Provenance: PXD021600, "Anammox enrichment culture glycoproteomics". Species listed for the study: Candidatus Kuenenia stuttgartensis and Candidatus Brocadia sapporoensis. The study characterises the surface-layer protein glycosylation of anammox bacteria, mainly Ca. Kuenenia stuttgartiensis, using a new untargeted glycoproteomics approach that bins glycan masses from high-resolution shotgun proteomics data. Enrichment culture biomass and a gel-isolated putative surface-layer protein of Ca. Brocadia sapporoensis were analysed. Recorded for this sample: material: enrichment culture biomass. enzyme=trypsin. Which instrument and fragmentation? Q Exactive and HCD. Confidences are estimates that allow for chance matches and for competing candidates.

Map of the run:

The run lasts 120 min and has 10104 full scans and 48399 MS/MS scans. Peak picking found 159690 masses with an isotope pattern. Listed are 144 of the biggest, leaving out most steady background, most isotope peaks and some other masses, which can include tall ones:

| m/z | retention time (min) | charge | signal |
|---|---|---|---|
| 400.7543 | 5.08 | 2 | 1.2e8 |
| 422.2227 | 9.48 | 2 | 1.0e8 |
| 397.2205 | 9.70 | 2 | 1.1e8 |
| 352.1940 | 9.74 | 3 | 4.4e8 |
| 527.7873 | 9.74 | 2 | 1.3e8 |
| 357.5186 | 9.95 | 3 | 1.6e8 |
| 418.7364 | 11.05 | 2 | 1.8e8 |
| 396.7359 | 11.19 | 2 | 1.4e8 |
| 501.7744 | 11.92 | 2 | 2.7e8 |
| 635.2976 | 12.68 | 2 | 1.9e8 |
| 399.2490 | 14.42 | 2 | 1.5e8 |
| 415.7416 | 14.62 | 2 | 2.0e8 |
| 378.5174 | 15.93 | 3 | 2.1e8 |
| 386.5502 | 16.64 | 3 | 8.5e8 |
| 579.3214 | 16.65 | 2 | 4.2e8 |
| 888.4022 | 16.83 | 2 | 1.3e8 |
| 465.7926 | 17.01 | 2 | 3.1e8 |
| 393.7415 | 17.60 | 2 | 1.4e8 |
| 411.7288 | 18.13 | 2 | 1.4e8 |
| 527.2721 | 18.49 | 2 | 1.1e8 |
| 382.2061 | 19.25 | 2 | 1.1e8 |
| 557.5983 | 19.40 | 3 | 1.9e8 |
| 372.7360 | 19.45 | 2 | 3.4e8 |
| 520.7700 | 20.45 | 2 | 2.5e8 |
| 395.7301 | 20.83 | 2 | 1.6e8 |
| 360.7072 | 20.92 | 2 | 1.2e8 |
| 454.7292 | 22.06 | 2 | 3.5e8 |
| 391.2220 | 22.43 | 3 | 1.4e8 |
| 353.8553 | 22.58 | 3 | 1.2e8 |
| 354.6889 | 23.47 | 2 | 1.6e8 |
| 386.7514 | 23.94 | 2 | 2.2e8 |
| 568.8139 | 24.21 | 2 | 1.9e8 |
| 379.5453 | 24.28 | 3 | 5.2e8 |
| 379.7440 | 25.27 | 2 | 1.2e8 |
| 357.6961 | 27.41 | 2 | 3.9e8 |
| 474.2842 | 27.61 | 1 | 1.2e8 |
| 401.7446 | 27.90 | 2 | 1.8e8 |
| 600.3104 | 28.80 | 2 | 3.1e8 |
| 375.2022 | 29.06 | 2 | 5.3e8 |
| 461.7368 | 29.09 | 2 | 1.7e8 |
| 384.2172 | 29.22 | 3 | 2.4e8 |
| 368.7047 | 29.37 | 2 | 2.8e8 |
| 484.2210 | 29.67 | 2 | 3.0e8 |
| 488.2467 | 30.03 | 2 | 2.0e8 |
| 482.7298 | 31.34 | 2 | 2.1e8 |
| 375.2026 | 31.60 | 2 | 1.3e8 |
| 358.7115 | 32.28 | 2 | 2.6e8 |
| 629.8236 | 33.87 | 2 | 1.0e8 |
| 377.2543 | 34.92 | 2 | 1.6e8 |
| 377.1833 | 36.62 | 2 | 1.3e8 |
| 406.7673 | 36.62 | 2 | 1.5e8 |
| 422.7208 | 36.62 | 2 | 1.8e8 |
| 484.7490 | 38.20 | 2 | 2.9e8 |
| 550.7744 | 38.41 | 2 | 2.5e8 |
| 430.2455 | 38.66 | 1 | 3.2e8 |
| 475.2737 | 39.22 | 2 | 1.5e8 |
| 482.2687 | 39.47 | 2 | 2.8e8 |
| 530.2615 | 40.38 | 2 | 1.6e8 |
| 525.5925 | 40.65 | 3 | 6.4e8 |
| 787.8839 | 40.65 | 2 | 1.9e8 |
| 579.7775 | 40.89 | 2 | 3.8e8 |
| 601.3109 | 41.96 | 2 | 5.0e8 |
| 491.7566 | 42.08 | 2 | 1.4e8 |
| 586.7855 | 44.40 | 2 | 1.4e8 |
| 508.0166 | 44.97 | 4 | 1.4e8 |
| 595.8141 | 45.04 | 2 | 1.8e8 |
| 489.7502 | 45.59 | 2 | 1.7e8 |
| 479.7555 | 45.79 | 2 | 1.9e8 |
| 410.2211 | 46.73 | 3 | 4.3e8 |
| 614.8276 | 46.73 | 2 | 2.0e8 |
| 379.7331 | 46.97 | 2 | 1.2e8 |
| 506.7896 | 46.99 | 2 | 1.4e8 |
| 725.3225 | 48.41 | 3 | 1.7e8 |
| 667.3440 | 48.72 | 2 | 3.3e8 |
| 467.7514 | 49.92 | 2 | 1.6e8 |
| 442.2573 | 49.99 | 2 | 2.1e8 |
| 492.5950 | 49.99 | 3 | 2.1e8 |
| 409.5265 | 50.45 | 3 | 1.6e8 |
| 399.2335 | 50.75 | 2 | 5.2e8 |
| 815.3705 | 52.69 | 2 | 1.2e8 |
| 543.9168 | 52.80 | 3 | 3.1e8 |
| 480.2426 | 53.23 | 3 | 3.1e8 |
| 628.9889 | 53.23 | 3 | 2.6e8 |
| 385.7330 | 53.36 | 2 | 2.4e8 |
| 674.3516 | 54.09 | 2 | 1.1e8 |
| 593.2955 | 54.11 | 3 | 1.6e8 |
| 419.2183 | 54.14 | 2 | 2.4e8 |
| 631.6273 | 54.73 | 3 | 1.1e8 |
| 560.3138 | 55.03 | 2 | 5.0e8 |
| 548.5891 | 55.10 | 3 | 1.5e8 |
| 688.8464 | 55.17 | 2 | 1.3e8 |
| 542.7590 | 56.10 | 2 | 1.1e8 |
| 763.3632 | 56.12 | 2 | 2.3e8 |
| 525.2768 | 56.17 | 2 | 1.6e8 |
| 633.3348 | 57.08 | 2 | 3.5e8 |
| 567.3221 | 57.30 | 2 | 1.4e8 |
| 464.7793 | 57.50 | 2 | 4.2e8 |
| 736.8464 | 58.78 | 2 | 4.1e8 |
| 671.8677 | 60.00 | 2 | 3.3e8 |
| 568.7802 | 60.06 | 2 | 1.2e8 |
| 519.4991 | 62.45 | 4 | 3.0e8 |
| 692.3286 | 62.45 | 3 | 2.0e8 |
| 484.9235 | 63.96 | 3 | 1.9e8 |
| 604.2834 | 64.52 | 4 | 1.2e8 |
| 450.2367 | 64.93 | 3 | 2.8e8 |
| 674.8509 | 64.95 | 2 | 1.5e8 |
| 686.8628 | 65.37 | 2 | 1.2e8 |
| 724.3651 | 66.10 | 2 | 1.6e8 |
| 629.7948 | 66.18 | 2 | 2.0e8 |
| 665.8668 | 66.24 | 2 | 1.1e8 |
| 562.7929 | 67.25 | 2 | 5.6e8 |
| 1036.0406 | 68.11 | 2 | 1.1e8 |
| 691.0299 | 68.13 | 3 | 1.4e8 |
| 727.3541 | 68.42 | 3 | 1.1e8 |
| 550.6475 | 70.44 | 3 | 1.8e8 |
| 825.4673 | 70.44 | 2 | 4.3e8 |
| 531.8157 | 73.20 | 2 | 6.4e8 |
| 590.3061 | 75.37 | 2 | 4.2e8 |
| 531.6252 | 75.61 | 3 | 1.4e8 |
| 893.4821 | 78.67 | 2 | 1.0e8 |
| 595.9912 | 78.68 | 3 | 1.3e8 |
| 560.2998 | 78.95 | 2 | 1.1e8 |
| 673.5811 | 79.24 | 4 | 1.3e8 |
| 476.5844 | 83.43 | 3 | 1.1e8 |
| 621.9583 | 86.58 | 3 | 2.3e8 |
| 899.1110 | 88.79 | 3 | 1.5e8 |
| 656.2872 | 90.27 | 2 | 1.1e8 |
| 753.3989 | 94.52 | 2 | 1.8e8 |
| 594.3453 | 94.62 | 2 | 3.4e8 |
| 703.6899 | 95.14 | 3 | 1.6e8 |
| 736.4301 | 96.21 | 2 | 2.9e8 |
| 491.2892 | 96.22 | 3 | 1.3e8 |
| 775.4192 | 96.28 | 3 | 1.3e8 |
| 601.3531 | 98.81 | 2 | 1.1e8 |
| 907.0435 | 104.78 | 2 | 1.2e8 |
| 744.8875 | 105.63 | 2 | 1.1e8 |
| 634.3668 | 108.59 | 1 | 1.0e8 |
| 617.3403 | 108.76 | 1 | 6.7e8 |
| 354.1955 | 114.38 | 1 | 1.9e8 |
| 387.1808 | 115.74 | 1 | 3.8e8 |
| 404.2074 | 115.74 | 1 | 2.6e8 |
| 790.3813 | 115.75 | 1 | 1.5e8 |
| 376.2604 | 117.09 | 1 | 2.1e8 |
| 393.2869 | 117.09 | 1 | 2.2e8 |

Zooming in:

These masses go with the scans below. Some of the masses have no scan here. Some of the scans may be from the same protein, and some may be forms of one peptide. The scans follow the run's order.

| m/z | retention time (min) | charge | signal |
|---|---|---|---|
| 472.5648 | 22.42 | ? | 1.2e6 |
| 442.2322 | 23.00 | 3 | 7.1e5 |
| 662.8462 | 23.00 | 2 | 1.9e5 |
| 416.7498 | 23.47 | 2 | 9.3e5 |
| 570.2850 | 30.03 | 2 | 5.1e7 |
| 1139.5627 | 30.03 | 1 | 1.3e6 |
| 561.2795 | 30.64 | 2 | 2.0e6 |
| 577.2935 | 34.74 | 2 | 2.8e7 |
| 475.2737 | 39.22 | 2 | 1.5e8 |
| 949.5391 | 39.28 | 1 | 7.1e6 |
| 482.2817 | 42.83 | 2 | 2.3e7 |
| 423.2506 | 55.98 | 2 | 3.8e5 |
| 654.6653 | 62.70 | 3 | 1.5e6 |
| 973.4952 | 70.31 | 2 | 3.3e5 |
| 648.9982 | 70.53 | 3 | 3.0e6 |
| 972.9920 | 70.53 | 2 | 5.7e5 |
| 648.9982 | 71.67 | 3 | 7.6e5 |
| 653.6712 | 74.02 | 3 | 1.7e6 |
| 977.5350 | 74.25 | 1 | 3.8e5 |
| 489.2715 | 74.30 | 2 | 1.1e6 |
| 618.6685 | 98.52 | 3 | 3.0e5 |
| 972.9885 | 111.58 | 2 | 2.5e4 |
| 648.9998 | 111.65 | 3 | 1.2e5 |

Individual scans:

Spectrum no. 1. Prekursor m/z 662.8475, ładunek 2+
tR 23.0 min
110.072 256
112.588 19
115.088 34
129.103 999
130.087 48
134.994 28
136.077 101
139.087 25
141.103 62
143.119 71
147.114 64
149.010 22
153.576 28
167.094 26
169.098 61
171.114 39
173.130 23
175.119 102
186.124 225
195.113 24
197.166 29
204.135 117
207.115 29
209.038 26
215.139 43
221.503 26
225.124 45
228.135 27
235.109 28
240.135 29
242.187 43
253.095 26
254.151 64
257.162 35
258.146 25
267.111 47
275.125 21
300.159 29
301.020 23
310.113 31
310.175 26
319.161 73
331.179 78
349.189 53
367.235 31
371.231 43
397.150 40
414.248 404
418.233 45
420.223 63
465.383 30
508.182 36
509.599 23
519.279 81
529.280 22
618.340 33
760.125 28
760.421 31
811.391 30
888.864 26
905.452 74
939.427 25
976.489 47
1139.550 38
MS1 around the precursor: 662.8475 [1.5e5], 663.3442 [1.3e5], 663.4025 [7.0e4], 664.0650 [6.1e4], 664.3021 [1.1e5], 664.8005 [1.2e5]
What each peak is:
| m/z | ion |
|---|---|
| 129.103 | y1-H2O |
| 130.087 | y1-NH3 |
| 136.077 | imm Y |
| 147.114 | y1 |
| 169.098 | b2-NH3 |
| 186.124 | b2 |
| 204.135 | y2 |
| 319.161 | y3 |
| 331.179 | b3-H2O |
| 349.189 | b3 |
| 418.233 | y4 |
| 420.223 | b4 |
| 519.279 | y5 |
| 618.340 | y6 |
| 905.452 | y9 |
| 976.489 | y10 |
| 1139.550 | y11 |
Hits:
1. GKYAGTEVTVDGK, 0.99

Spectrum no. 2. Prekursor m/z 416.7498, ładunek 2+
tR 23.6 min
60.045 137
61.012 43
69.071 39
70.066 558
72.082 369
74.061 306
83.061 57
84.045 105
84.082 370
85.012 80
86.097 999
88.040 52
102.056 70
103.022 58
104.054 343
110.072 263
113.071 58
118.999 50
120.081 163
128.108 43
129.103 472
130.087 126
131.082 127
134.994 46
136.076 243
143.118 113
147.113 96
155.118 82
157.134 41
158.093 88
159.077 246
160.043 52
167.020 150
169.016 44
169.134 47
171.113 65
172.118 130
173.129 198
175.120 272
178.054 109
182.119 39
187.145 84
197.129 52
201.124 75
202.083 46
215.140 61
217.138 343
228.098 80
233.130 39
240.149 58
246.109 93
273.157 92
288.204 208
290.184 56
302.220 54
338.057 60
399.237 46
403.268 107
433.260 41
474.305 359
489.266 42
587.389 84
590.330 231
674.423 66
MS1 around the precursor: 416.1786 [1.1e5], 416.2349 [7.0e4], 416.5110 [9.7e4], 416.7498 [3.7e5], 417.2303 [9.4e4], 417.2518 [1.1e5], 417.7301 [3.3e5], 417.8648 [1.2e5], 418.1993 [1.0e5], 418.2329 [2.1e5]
What each peak is: nothing assigned
Hits: not identified

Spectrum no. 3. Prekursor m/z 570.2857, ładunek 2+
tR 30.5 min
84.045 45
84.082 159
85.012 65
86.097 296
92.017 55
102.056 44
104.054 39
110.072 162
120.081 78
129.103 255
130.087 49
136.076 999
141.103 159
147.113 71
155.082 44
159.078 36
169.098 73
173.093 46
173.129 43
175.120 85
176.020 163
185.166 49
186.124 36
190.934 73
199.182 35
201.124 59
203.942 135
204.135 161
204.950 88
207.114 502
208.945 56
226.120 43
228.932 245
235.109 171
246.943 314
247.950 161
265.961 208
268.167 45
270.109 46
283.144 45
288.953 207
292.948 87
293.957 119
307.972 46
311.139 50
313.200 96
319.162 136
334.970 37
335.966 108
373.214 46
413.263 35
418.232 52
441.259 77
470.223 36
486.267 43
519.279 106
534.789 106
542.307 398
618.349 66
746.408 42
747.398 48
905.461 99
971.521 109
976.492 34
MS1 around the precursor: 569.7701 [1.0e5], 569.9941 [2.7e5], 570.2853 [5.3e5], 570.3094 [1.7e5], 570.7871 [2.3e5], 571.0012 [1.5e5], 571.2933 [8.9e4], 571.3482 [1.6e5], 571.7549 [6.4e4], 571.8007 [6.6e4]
Compared with scan 1, this peptide measures about 185.12 Da lighter. Shared peaks include scan 1's y1, y2, y3, y4, y5, y6, y9 and y10.
What each peak is:
| m/z | ion |
|---|---|
| 84.045 | imm E-H2O |
| 84.082 | imm K-NH3 |
| 102.056 | imm E |
| 129.103 | y1-H2O |
| 130.087 | y1-NH3 |
| 136.076 | imm Y |
| 147.113 | y1 |
| 186.124 | y2-H2O |
| 204.135 | y2 |
| 207.114 | a2 |
| 235.109 | b2 |
| 319.162 | y3 |
| 418.232 | y4 |
| 519.279 | y5 |
| 618.349 | y6 |
| 747.398 | y7 |
| 905.461 | y9 |
| 976.492 | y10 |
Hits:
1. YAGTEVTVDGK, 0.99

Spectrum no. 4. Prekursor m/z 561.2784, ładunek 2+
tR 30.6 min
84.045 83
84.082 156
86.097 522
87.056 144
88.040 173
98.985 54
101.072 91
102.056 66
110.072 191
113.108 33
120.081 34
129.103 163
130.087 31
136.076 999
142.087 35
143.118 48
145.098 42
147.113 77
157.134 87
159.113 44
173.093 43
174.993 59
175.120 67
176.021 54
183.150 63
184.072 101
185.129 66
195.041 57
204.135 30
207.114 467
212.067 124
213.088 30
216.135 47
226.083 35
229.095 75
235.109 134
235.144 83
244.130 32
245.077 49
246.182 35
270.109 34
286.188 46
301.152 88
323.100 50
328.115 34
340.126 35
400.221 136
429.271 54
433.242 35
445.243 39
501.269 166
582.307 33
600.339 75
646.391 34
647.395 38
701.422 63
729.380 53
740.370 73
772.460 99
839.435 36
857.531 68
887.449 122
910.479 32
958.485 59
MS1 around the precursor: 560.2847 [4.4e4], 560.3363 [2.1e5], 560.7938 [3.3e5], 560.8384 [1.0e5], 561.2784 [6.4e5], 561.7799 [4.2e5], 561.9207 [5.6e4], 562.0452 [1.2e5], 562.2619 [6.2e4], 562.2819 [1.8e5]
Compared with scan 3, the neutral mass is about 18.01 Da lighter. Recurring here: scan 3's b2, y1 and y2. Shifted by that mass: that scan's y3 to 301.152, y4 to 400.221, y5 to 501.269, y6 to 600.339, y7 to 729.380.
What each peak is:
| m/z | ion |
|---|---|
| 84.045 | imm E-H2O |
| 84.082 | imm K-NH3 |
| 102.056 | imm E |
| 129.103 | y1-H2O |
| 130.087 | y1-NH3 |
| 136.076 | imm Y |
| 147.113 | y1 |
| 204.135 | y2 |
| 207.114 | a2 |
| 235.109 | b2 |
| 301.152 | y3 |
| 400.221 | y4 |
| 501.269 | y5 |
| 600.339 | y6 |
| 729.380 | y7 |
| 887.449 | y9 |
| 958.485 | y10 |
Hits:
1. YAGTEVTVD(-h2o)GK, 0.90

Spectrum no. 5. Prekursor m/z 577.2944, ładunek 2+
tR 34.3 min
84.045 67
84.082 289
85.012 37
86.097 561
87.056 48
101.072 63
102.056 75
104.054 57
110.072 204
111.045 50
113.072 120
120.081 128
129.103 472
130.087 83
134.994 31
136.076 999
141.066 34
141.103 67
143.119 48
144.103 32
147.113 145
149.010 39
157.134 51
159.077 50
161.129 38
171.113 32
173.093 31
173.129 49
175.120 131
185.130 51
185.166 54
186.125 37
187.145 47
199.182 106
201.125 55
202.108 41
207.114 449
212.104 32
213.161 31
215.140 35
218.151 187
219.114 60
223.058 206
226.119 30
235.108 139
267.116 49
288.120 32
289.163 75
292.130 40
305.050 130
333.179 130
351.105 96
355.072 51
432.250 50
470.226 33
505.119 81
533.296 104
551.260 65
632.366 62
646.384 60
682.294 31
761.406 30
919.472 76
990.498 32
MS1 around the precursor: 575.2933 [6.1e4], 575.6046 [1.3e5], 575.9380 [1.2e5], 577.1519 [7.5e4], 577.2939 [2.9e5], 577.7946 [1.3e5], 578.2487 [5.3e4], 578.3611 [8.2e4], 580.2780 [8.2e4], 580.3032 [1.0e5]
What each peak is: nothing assigned
Hits: none found

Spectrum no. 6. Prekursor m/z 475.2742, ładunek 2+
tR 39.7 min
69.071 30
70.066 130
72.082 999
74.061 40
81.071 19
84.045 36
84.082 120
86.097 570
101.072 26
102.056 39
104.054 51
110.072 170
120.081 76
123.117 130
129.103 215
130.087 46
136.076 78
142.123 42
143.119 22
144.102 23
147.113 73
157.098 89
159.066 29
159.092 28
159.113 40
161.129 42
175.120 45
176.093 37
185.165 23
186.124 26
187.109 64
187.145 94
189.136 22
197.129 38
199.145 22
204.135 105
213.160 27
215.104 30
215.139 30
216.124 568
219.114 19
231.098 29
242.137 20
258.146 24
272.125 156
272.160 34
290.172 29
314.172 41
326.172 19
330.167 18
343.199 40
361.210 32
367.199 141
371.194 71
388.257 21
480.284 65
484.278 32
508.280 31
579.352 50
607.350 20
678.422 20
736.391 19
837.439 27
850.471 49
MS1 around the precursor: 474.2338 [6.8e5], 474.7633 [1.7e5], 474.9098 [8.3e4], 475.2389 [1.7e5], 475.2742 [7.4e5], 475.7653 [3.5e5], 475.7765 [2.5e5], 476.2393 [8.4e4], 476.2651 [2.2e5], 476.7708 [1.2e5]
What each peak is:
| m/z | ion |
|---|---|
| 72.082 | imm V |
| 84.082 | imm K-NH3 |
| 86.097 | imm L/I |
| 129.103 | a2 |
| 130.087 | y1-NH3 |
| 136.076 | imm Y |
| 147.113 | y1 |
| 157.098 | b2 |
| 185.165 | int VL-CO |
| 186.124 | y2-H2O |
| 187.109 | y2-NH3 |
| 199.145 | int VV |
| 204.135 | y2 |
| 213.160 | int VL |
| 215.104 | int DV |
| 272.125 | b3 |
| 314.172 | int DVV |
| 343.199 | a4 |
| 367.199 | y3 |
| 371.194 | b4 |
| 480.284 | y4 |
| 579.352 | y5 |
| 678.422 | y6 |
| 850.471 | y8 |
Hits:
1. VGDVVLYGK, 0.99

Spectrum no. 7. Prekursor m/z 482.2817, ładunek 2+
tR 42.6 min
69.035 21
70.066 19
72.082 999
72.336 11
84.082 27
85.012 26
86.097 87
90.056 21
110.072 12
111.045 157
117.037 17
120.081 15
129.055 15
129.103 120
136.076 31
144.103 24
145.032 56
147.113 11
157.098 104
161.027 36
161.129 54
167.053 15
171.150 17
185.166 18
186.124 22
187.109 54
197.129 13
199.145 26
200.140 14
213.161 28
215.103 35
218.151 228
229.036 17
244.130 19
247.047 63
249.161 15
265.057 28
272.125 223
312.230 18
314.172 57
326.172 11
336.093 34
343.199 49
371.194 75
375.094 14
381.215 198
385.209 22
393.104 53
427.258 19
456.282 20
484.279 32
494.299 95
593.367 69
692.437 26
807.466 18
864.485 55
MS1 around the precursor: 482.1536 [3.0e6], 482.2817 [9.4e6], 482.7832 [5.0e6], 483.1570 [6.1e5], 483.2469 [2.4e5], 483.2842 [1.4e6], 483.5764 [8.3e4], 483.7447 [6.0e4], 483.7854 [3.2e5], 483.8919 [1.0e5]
What each peak is: nothing assigned
Hits: unknown

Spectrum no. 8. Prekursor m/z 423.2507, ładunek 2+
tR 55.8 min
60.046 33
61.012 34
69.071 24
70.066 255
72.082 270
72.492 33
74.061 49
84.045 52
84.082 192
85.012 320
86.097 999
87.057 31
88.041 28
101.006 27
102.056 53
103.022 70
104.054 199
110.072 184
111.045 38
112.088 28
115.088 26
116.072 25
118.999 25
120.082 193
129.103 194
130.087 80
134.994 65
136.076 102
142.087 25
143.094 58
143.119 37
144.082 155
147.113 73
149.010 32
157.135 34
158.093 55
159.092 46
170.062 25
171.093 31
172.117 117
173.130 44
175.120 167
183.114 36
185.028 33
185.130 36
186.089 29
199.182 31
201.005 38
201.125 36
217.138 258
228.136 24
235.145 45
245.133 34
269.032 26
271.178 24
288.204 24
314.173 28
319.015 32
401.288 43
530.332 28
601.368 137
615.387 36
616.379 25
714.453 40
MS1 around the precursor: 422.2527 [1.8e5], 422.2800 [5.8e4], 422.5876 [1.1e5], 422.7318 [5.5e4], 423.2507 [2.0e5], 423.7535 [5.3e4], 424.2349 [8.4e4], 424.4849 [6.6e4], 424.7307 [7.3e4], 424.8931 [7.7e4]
What each peak is:
| m/z | ion |
|---|---|
| 84.045 | imm E-H2O |
| 86.097 | imm L/I |
| 102.056 | imm E |
| 104.054 | imm M |
| 112.088 | imm R-NH3 |
| 158.093 | y1-NH3 |
| 175.120 | y1 |
| 217.138 | a2 |
| 245.133 | b2 |
| 271.178 | y2-NH3 |
| 288.204 | y2 |
| 314.173 | int LAE |
| 401.288 | y3 |
| 530.332 | y4 |
| 601.368 | y5 |
| 714.453 | y6 |
Hits:
1. MLAELLR, 0.99

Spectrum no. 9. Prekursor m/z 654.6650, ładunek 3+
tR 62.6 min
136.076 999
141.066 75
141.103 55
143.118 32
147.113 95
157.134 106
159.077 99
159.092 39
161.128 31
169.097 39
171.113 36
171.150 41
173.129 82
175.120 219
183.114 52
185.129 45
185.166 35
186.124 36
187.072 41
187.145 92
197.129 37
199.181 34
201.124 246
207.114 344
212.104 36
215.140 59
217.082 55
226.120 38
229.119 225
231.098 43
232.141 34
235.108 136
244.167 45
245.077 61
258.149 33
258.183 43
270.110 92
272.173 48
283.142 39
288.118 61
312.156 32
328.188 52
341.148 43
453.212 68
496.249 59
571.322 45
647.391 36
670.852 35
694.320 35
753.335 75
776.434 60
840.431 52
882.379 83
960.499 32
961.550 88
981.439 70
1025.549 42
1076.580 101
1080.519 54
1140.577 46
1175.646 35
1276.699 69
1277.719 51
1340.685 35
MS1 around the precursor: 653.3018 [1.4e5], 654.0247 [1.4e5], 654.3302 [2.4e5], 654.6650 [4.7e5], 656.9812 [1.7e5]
What each peak is:
| m/z | ion |
|---|---|
| 136.076 | imm Y |
| 175.120 | y1 |
| 207.114 | a2 |
| 235.108 | b2 |
| 270.110 | int GTE-H2O |
| 288.118 | int GTE |
| 647.391 | y5-CH4SO |
| 670.852 | y11++ |
| 776.434 | y6-CH4SO |
| 840.431 | y6 |
| 961.550 | y8-CH4SO |
| 1025.549 | y8 |
| 1076.580 | y9-CH4SO |
| 1140.577 | y9 |
| 1175.646 | y10-CH4SO |
| 1276.699 | y11-CH4SO |
| 1340.685 | y11 |
Hits:
1. YAGTEVTVDGKEYLIM(ox)R as its M+1 isotope, 0.75

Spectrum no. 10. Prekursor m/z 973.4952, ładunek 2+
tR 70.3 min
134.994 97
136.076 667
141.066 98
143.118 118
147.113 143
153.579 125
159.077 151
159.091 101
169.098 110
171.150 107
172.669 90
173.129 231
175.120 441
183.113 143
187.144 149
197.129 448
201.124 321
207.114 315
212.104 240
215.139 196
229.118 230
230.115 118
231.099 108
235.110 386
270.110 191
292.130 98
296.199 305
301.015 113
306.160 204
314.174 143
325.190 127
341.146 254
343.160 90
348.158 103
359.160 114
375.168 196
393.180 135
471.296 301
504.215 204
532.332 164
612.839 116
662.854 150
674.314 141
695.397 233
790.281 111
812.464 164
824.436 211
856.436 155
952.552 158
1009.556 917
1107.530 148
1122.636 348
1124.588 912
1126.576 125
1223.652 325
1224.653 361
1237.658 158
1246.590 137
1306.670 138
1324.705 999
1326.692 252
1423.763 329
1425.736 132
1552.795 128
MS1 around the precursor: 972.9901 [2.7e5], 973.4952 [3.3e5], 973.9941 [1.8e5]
What each peak is:
| m/z | ion |
|---|---|
| 136.076 | imm Y |
| 141.066 | int GT-H2O |
| 159.077 | int GT |
| 173.129 | int VT-CO |
| 175.120 | y1 |
| 183.113 | int VT-H2O |
| 201.124 | int VT |
| 207.114 | a2 |
| 212.104 | int AGT-H2O |
| 229.118 | int EV |
| 230.115 | int AGT |
| 231.099 | int TE |
| 235.110 | b2 |
| 292.130 | b3 |
| 306.160 | y2 |
| 359.160 | int AGTE |
| 375.168 | b4-H2O |
| 393.180 | b4 |
| 504.215 | b5-H2O |
| 532.332 | y4 |
| 662.854 | y11++ |
| 695.397 | y5 |
| 824.436 | y6 |
| 1009.556 | y8 |
| 1124.588 | y9 |
| 1223.652 | y10 |
| 1224.653 | y10 isotope |
| 1324.705 | y11 |
| 1423.763 | y12 |
| 1552.795 | y13 |
Hits:
1. YAGTEVTVDGKEYLIMR as its M+1 isotope, 0.99

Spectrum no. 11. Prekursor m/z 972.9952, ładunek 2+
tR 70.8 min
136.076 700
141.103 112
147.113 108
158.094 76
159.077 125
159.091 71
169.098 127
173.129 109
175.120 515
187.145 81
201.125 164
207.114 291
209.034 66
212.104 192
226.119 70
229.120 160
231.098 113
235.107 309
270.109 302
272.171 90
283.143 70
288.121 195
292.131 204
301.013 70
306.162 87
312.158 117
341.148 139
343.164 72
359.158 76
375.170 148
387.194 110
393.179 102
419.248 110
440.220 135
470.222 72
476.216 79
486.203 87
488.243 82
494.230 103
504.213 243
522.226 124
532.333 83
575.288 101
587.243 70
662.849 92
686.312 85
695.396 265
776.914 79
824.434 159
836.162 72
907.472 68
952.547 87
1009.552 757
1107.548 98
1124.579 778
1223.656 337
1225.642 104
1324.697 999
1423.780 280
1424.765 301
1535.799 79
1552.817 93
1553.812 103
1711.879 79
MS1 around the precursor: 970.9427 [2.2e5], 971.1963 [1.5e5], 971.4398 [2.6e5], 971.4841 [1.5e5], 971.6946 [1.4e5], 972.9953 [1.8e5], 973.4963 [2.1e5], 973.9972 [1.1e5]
Relative to scan 3, this peptide measures about 805.42 Da heavier. Shared peaks include that scan's b2. Moved by the same mass: scan 3's y1 to 952.547 (y7 here), y2 to 1009.552 (y8 here), y3 to 1124.579 (y9 here), y4 to 1223.656 (y10 here), y5 to 1324.697 (y11 here).
What each peak is:
| m/z | ion |
|---|---|
| 136.076 | imm Y |
| 158.094 | y1-NH3 |
| 159.077 | int GT |
| 173.129 | int VT-CO |
| 175.120 | y1 |
| 201.125 | int VT |
| 207.114 | a2 |
| 229.120 | int EV |
| 231.098 | int TE |
| 235.107 | b2 |
| 270.109 | int GTE-H2O |
| 288.121 | int GTE |
| 292.131 | b3 |
| 306.162 | y2 |
| 359.158 | int AGTE |
| 375.170 | b4-H2O |
| 387.194 | int GTEV |
| 393.179 | b4 |
| 419.248 | y3 |
| 494.230 | a5 |
| 504.213 | b5-H2O |
| 522.226 | b5 |
| 532.333 | y4 |
| 662.849 | y11++ |
| 695.396 | y5 |
| 776.914 | y13++ |
| 824.434 | y6 |
| 952.547 | y7 |
| 1009.552 | y8 |
| 1107.548 | y9-NH3 |
| 1124.579 | y9 |
| 1223.656 | y10 |
| 1324.697 | y11 |
| 1423.780 | y12 |
| 1535.799 | y13-NH3 |
| 1552.817 | y13 |
| 1553.812 | y13 isotope |
Hits:
1. YAGTEVTVDGKEYLIMR, 0.99

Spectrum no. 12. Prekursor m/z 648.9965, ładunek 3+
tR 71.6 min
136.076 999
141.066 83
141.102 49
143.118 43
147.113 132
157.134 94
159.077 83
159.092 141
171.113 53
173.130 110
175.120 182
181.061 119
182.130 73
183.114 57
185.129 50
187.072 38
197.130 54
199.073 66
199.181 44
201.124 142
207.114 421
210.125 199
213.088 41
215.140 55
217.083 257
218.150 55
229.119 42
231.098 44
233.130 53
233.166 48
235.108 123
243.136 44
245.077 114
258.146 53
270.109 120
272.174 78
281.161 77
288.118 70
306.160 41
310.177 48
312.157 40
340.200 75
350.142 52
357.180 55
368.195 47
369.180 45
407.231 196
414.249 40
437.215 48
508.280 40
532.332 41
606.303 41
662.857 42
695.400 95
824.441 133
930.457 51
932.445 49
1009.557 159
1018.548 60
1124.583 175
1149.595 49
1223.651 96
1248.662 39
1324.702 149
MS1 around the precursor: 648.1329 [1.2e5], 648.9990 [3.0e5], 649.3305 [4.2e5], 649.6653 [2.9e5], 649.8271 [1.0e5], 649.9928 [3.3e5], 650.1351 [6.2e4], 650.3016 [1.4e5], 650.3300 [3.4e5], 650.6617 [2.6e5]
The same neutral mass as scan 11, at another charge. The peaks in common include scan 11's y4, y5, y6, y8, y9, y10, y11 and y11++.
What each peak is:
| m/z | ion |
|---|---|
| 136.076 | imm Y |
| 141.066 | int GT-H2O |
| 159.077 | int GT |
| 173.130 | int VT-CO |
| 175.120 | y1 |
| 183.114 | int VT-H2O |
| 201.124 | int VT |
| 207.114 | a2 |
| 210.125 | y3++ |
| 213.088 | int TE-H2O |
| 229.119 | int EV |
| 231.098 | int TE |
| 235.108 | b2 |
| 258.146 | int KE |
| 270.109 | int GTE-H2O |
| 288.118 | int GTE |
| 306.160 | y2 |
| 532.332 | y4 |
| 662.857 | y11++ |
| 695.400 | y5 |
| 824.441 | y6 |
| 1009.557 | y8 |
| 1124.583 | y9 |
| 1223.651 | y10 |
| 1324.702 | y11 |
Hits:
1. YAGTEVTVDGKEYLIMR, 0.99

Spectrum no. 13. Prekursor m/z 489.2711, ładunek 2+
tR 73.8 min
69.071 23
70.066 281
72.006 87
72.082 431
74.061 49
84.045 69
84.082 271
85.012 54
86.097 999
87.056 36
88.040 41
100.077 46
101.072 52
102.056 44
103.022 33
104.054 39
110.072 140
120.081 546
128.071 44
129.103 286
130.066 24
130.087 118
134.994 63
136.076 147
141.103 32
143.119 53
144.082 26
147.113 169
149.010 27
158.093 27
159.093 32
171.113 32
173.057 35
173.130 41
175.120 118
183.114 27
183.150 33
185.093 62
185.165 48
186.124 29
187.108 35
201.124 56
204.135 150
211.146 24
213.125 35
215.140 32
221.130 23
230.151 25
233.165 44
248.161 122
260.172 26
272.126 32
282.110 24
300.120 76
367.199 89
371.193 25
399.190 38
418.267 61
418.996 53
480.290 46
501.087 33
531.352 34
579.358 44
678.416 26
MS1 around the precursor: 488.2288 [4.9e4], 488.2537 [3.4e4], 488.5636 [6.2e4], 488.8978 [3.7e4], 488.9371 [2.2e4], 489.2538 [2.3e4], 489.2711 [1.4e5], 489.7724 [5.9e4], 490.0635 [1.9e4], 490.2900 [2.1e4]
Relative to scan 6, the neutral mass is about 27.99 Da heavier. Recurring here: that scan's y1, y2, y3, y5 and y6. Moved by the same mass: that scan's b2 to 185.093, b3 to 300.120, b4 to 399.190.
What each peak is:
| m/z | ion |
|---|---|
| 72.082 | imm V |
| 84.082 | imm K-NH3 |
| 86.097 | imm L/I |
| 88.040 | imm D |
| 100.077 | a1 |
| 128.071 | b1 |
| 129.103 | y1-H2O |
| 130.087 | y1-NH3 |
| 136.076 | imm Y |
| 147.113 | y1 |
| 173.057 | int GD |
| 185.093 | b2 |
| 186.124 | y2-H2O |
| 187.108 | y2-NH3 |
| 204.135 | y2 |
| 272.126 | a3 |
| 282.110 | b3-H2O |
| 300.120 | b3 |
| 367.199 | y3 |
| 371.193 | a4 |
| 399.190 | b4 |
| 579.358 | y5 |
| 678.416 | y6 |
Hits:
1. (fo)-VGDVVLYGK, 0.85

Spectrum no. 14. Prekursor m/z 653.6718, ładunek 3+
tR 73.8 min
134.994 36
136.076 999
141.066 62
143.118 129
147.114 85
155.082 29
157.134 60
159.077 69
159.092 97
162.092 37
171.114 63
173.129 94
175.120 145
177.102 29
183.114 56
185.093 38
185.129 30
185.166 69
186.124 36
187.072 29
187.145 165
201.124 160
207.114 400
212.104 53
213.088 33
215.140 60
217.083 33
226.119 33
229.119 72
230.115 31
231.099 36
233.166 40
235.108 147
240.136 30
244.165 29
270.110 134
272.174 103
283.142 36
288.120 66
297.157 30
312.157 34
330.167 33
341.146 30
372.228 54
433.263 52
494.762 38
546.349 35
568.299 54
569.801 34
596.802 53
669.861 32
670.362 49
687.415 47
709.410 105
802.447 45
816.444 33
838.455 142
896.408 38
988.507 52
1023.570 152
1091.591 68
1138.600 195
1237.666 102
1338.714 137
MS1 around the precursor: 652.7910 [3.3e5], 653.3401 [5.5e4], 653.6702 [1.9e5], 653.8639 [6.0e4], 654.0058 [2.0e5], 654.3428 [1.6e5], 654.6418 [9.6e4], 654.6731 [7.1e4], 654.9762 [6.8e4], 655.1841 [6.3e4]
What each peak is:
| m/z | ion |
|---|---|
| 136.076 | imm Y |
| 141.066 | int GT-H2O |
| 159.077 | int GT |
| 173.129 | int VT-CO |
| 183.114 | int VT-H2O |
| 186.124 | int GK |
| 201.124 | int VT |
| 207.114 | a2 |
| 212.104 | int AGT-H2O |
| 213.088 | int TE-H2O |
| 229.119 | int EV |
| 230.115 | int AGT |
| 231.099 | int TE |
| 235.108 | b2 |
| 270.110 | int GTE-H2O |
| 288.120 | int GTE |
| 312.157 | int TEV-H2O |
| 330.167 | int TEV |
| 433.263 | y3 |
| 546.349 | y4 |
| 569.801 | y9++ |
| 669.861 | y11++ |
| 670.362 | y11++ isotope |
| 709.410 | y5 |
| 838.455 | y6 |
| 1023.570 | y8 |
| 1138.600 | y9 |
| 1237.666 | y10 |
| 1338.714 | y11 |
Hits:
1. YAGTEVTVDGKEYLIMR(me), 0.40

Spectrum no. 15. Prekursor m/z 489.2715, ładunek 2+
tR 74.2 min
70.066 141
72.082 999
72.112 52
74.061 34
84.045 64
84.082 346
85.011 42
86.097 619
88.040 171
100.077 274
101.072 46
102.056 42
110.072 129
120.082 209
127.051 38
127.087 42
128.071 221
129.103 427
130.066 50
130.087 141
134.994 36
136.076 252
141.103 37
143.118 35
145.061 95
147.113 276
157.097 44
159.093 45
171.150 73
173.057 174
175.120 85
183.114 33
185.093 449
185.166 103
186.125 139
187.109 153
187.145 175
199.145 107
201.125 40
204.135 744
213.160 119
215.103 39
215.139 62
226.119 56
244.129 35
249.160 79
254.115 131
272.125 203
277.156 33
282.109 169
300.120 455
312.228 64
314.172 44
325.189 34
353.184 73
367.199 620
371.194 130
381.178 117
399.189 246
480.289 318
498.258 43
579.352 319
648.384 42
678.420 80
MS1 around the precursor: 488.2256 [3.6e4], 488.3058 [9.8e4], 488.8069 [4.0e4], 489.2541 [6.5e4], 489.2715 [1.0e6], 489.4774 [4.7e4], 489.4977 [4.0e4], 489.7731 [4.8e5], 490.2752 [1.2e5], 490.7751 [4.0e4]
Same precursor as scan 13 and at about the same time. Recurring here: scan 13's b2, b3, b4, y1, y2, y3, y5 and y6.
What each peak is:
| m/z | ion |
|---|---|
| 72.082 | imm V |
| 84.082 | imm K-NH3 |
| 86.097 | imm L/I |
| 88.040 | imm D |
| 100.077 | a1 |
| 128.071 | b1 |
| 129.103 | y1-H2O |
| 130.087 | y1-NH3 |
| 136.076 | imm Y |
| 145.061 | int GD-CO |
| 147.113 | y1 |
| 157.097 | a2 |
| 171.150 | int VV-CO |
| 173.057 | int GD |
| 185.093 | b2 |
| 185.166 | int VL-CO |
| 186.125 | y2-H2O |
| 187.109 | y2-NH3 |
| 199.145 | int VV |
| 204.135 | y2 |
| 213.160 | int VL |
| 215.103 | int DV |
| 249.160 | int LY-CO |
| 272.125 | a3 |
| 277.156 | int LY |
| 282.109 | b3-H2O |
| 300.120 | b3 |
| 312.228 | int VVL |
| 314.172 | int DVV |
| 367.199 | y3 |
| 371.194 | a4 |
| 381.178 | b4-H2O |
| 399.189 | b4 |
| 480.289 | y4 |
| 498.258 | b5 |
| 579.352 | y5 |
| 678.420 | y6 |
Hits:
1. (fo)-VGDVVLYGK, 0.85

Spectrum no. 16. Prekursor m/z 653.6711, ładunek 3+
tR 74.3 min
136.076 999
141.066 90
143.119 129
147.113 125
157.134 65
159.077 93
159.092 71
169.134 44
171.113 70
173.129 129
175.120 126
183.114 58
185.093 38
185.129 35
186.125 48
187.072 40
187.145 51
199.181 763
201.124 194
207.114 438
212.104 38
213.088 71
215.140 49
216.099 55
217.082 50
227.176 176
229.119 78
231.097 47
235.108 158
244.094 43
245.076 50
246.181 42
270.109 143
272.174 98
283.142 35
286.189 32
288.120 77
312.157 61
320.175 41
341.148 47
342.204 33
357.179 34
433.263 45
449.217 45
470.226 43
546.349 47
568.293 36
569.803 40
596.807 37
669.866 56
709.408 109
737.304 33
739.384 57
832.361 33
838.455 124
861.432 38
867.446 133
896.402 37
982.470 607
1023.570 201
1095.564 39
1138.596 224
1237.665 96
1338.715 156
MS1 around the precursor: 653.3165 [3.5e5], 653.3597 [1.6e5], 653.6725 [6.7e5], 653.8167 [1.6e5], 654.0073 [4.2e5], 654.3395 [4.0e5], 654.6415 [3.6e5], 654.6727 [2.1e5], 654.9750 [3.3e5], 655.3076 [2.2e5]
Relative to scan 11, the neutral mass is about 14.02 Da heavier. The peaks in common include scan 11's b2. Shifted by that mass: that scan's y2 to 320.175, y3 to 433.263, y4 to 546.349, y5 to 709.408, y6 to 838.455.
What each peak is:
| m/z | ion |
|---|---|
| 136.076 | imm Y |
| 207.114 | a2 |
| 235.108 | b2 |
| 270.109 | int GTE-H2O |
| 288.120 | int GTE |
| 320.175 | y2 |
| 433.263 | y3 |
| 546.349 | y4 |
| 569.803 | y9++ |
| 669.866 | y11++ |
| 709.408 | y5 |
| 838.455 | y6 |
| 1023.570 | y8 |
| 1138.596 | y9 |
| 1237.665 | y10 |
| 1338.715 | y11 |
Hits:
1. YAGTEVTVDGKEYLIMR(me), 0.50

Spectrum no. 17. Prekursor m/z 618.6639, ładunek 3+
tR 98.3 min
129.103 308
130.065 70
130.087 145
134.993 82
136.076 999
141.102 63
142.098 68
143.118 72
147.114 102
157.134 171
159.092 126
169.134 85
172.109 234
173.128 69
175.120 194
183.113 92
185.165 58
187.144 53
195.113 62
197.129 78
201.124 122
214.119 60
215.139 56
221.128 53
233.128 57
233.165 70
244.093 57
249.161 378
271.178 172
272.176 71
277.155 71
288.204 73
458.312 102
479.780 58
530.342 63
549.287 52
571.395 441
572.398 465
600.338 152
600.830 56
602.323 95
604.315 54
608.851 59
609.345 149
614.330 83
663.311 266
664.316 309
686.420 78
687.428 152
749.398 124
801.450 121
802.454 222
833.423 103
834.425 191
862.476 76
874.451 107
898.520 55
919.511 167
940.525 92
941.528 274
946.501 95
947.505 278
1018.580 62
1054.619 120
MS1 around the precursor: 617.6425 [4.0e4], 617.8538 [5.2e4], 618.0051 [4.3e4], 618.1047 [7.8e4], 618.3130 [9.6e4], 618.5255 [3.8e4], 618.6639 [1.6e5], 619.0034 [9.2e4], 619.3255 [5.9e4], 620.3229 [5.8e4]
What each peak is:
| m/z | ion |
|---|---|
| 136.076 | imm Y |
| 175.120 | y1 |
| 214.119 | b2 |
| 271.178 | y2-NH3 |
| 288.204 | y2 |
| 614.330 | y5 |
| 874.451 | y7 |
Hits:
1. VNVLAFATYPYPDNIR as its M+1 isotope, 0.45
2. AVAGNGNAHKGKVQEM(ox)VK, 0.05

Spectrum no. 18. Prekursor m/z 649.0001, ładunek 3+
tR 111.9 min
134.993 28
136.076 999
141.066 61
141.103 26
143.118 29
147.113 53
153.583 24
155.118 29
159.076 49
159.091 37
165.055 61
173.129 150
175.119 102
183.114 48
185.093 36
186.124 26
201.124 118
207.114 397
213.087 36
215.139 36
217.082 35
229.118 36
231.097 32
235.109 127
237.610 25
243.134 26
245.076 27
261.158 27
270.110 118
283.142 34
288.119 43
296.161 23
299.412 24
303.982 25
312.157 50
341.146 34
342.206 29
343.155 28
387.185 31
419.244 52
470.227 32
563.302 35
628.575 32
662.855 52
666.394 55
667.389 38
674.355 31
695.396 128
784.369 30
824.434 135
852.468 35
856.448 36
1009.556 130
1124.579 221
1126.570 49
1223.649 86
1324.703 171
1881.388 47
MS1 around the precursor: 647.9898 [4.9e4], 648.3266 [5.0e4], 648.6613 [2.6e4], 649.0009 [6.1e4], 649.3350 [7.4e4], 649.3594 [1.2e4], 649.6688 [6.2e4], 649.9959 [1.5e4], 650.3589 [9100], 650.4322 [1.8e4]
Same neutral mass as scan 11, at another charge, but 41 min later. The peaks in common include scan 11's y3, y5, y6, y8, y9, y10, y11 and y11++.
What each peak is:
| m/z | ion |
|---|---|
| 136.076 | imm Y |
| 141.066 | int GT-H2O |
| 153.583 | y2++ |
| 159.076 | int GT |
| 173.129 | int VT-CO |
| 175.119 | y1 |
| 183.114 | int VT-H2O |
| 186.124 | int GK |
| 201.124 | int VT |
| 207.114 | a2 |
| 213.087 | int TE-H2O |
| 229.118 | int EV |
| 231.097 | int TE |
| 235.109 | b2 |
| 270.110 | int GTE-H2O |
| 288.119 | int GTE |
| 419.244 | y3 |
| 662.855 | y11++ |
| 695.396 | y5 |
| 824.434 | y6 |
| 1009.556 | y8 |
| 1124.579 | y9 |
| 1223.649 | y10 |
| 1324.703 | y11 |
Hits:
1. YAGTEVTVDGKEYLIMR, 0.99

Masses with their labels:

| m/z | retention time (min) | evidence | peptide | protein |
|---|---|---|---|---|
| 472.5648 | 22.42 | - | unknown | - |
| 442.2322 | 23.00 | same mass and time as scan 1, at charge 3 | GKYAGTEVTVDGK | groES |
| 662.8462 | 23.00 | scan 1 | GKYAGTEVTVDGK | groES |
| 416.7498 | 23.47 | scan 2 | unknown | - |
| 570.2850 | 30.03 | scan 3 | YAGTEVTVDGK | groES |
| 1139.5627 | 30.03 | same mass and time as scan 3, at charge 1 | YAGTEVTVDGK | groES |
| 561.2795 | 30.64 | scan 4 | YAGTEVTVD(-h2o)GK | groES |
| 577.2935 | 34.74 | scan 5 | unknown | - |
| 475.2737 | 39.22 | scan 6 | VGDVVLYGK | groES |
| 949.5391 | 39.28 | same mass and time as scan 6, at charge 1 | VGDVVLYGK | groES |
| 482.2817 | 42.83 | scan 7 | unknown | - |
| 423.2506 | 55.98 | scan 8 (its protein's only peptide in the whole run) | MLAELLR | anmK (rests on one peptide) |
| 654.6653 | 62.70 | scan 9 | YAGTEVTVDGKEYLIM(ox)R as its M+1 isotope (uncertain) | groES, if the peptide is right |
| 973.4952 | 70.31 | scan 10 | YAGTEVTVDGKEYLIMR as its M+1 isotope | groES |
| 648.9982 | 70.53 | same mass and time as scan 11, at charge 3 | YAGTEVTVDGKEYLIMR | groES |
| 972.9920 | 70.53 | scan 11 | YAGTEVTVDGKEYLIMR | groES |
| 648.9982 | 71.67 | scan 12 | YAGTEVTVDGKEYLIMR | groES |
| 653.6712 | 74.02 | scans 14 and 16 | YAGTEVTVDGKEYLIMR(me) (uncertain) | groES, if the peptide is right |
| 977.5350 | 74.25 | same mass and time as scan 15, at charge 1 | (fo)-VGDVVLYGK | groES |
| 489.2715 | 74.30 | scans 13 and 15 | (fo)-VGDVVLYGK | groES |
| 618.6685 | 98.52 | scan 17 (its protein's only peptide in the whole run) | VNVLAFATYPYPDNIR as its M+1 isotope (only a guess) | anmK, if the peptide is right (rests on one peptide) |
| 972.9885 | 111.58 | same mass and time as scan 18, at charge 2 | YAGTEVTVDGKEYLIMR | groES |
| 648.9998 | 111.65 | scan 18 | YAGTEVTVDGKEYLIMR | groES |

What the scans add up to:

- Scans 1, 3, 4, 6, 10, 11, 12, 13, 15 and 18: 4 peptides of Co-chaperonin GroES (groES, Q1PY42, Kuenenia stuttgartiensis). These scans cover residues 62-87 of its 96 residues. Scans 9, 14 and 16 may belong here too.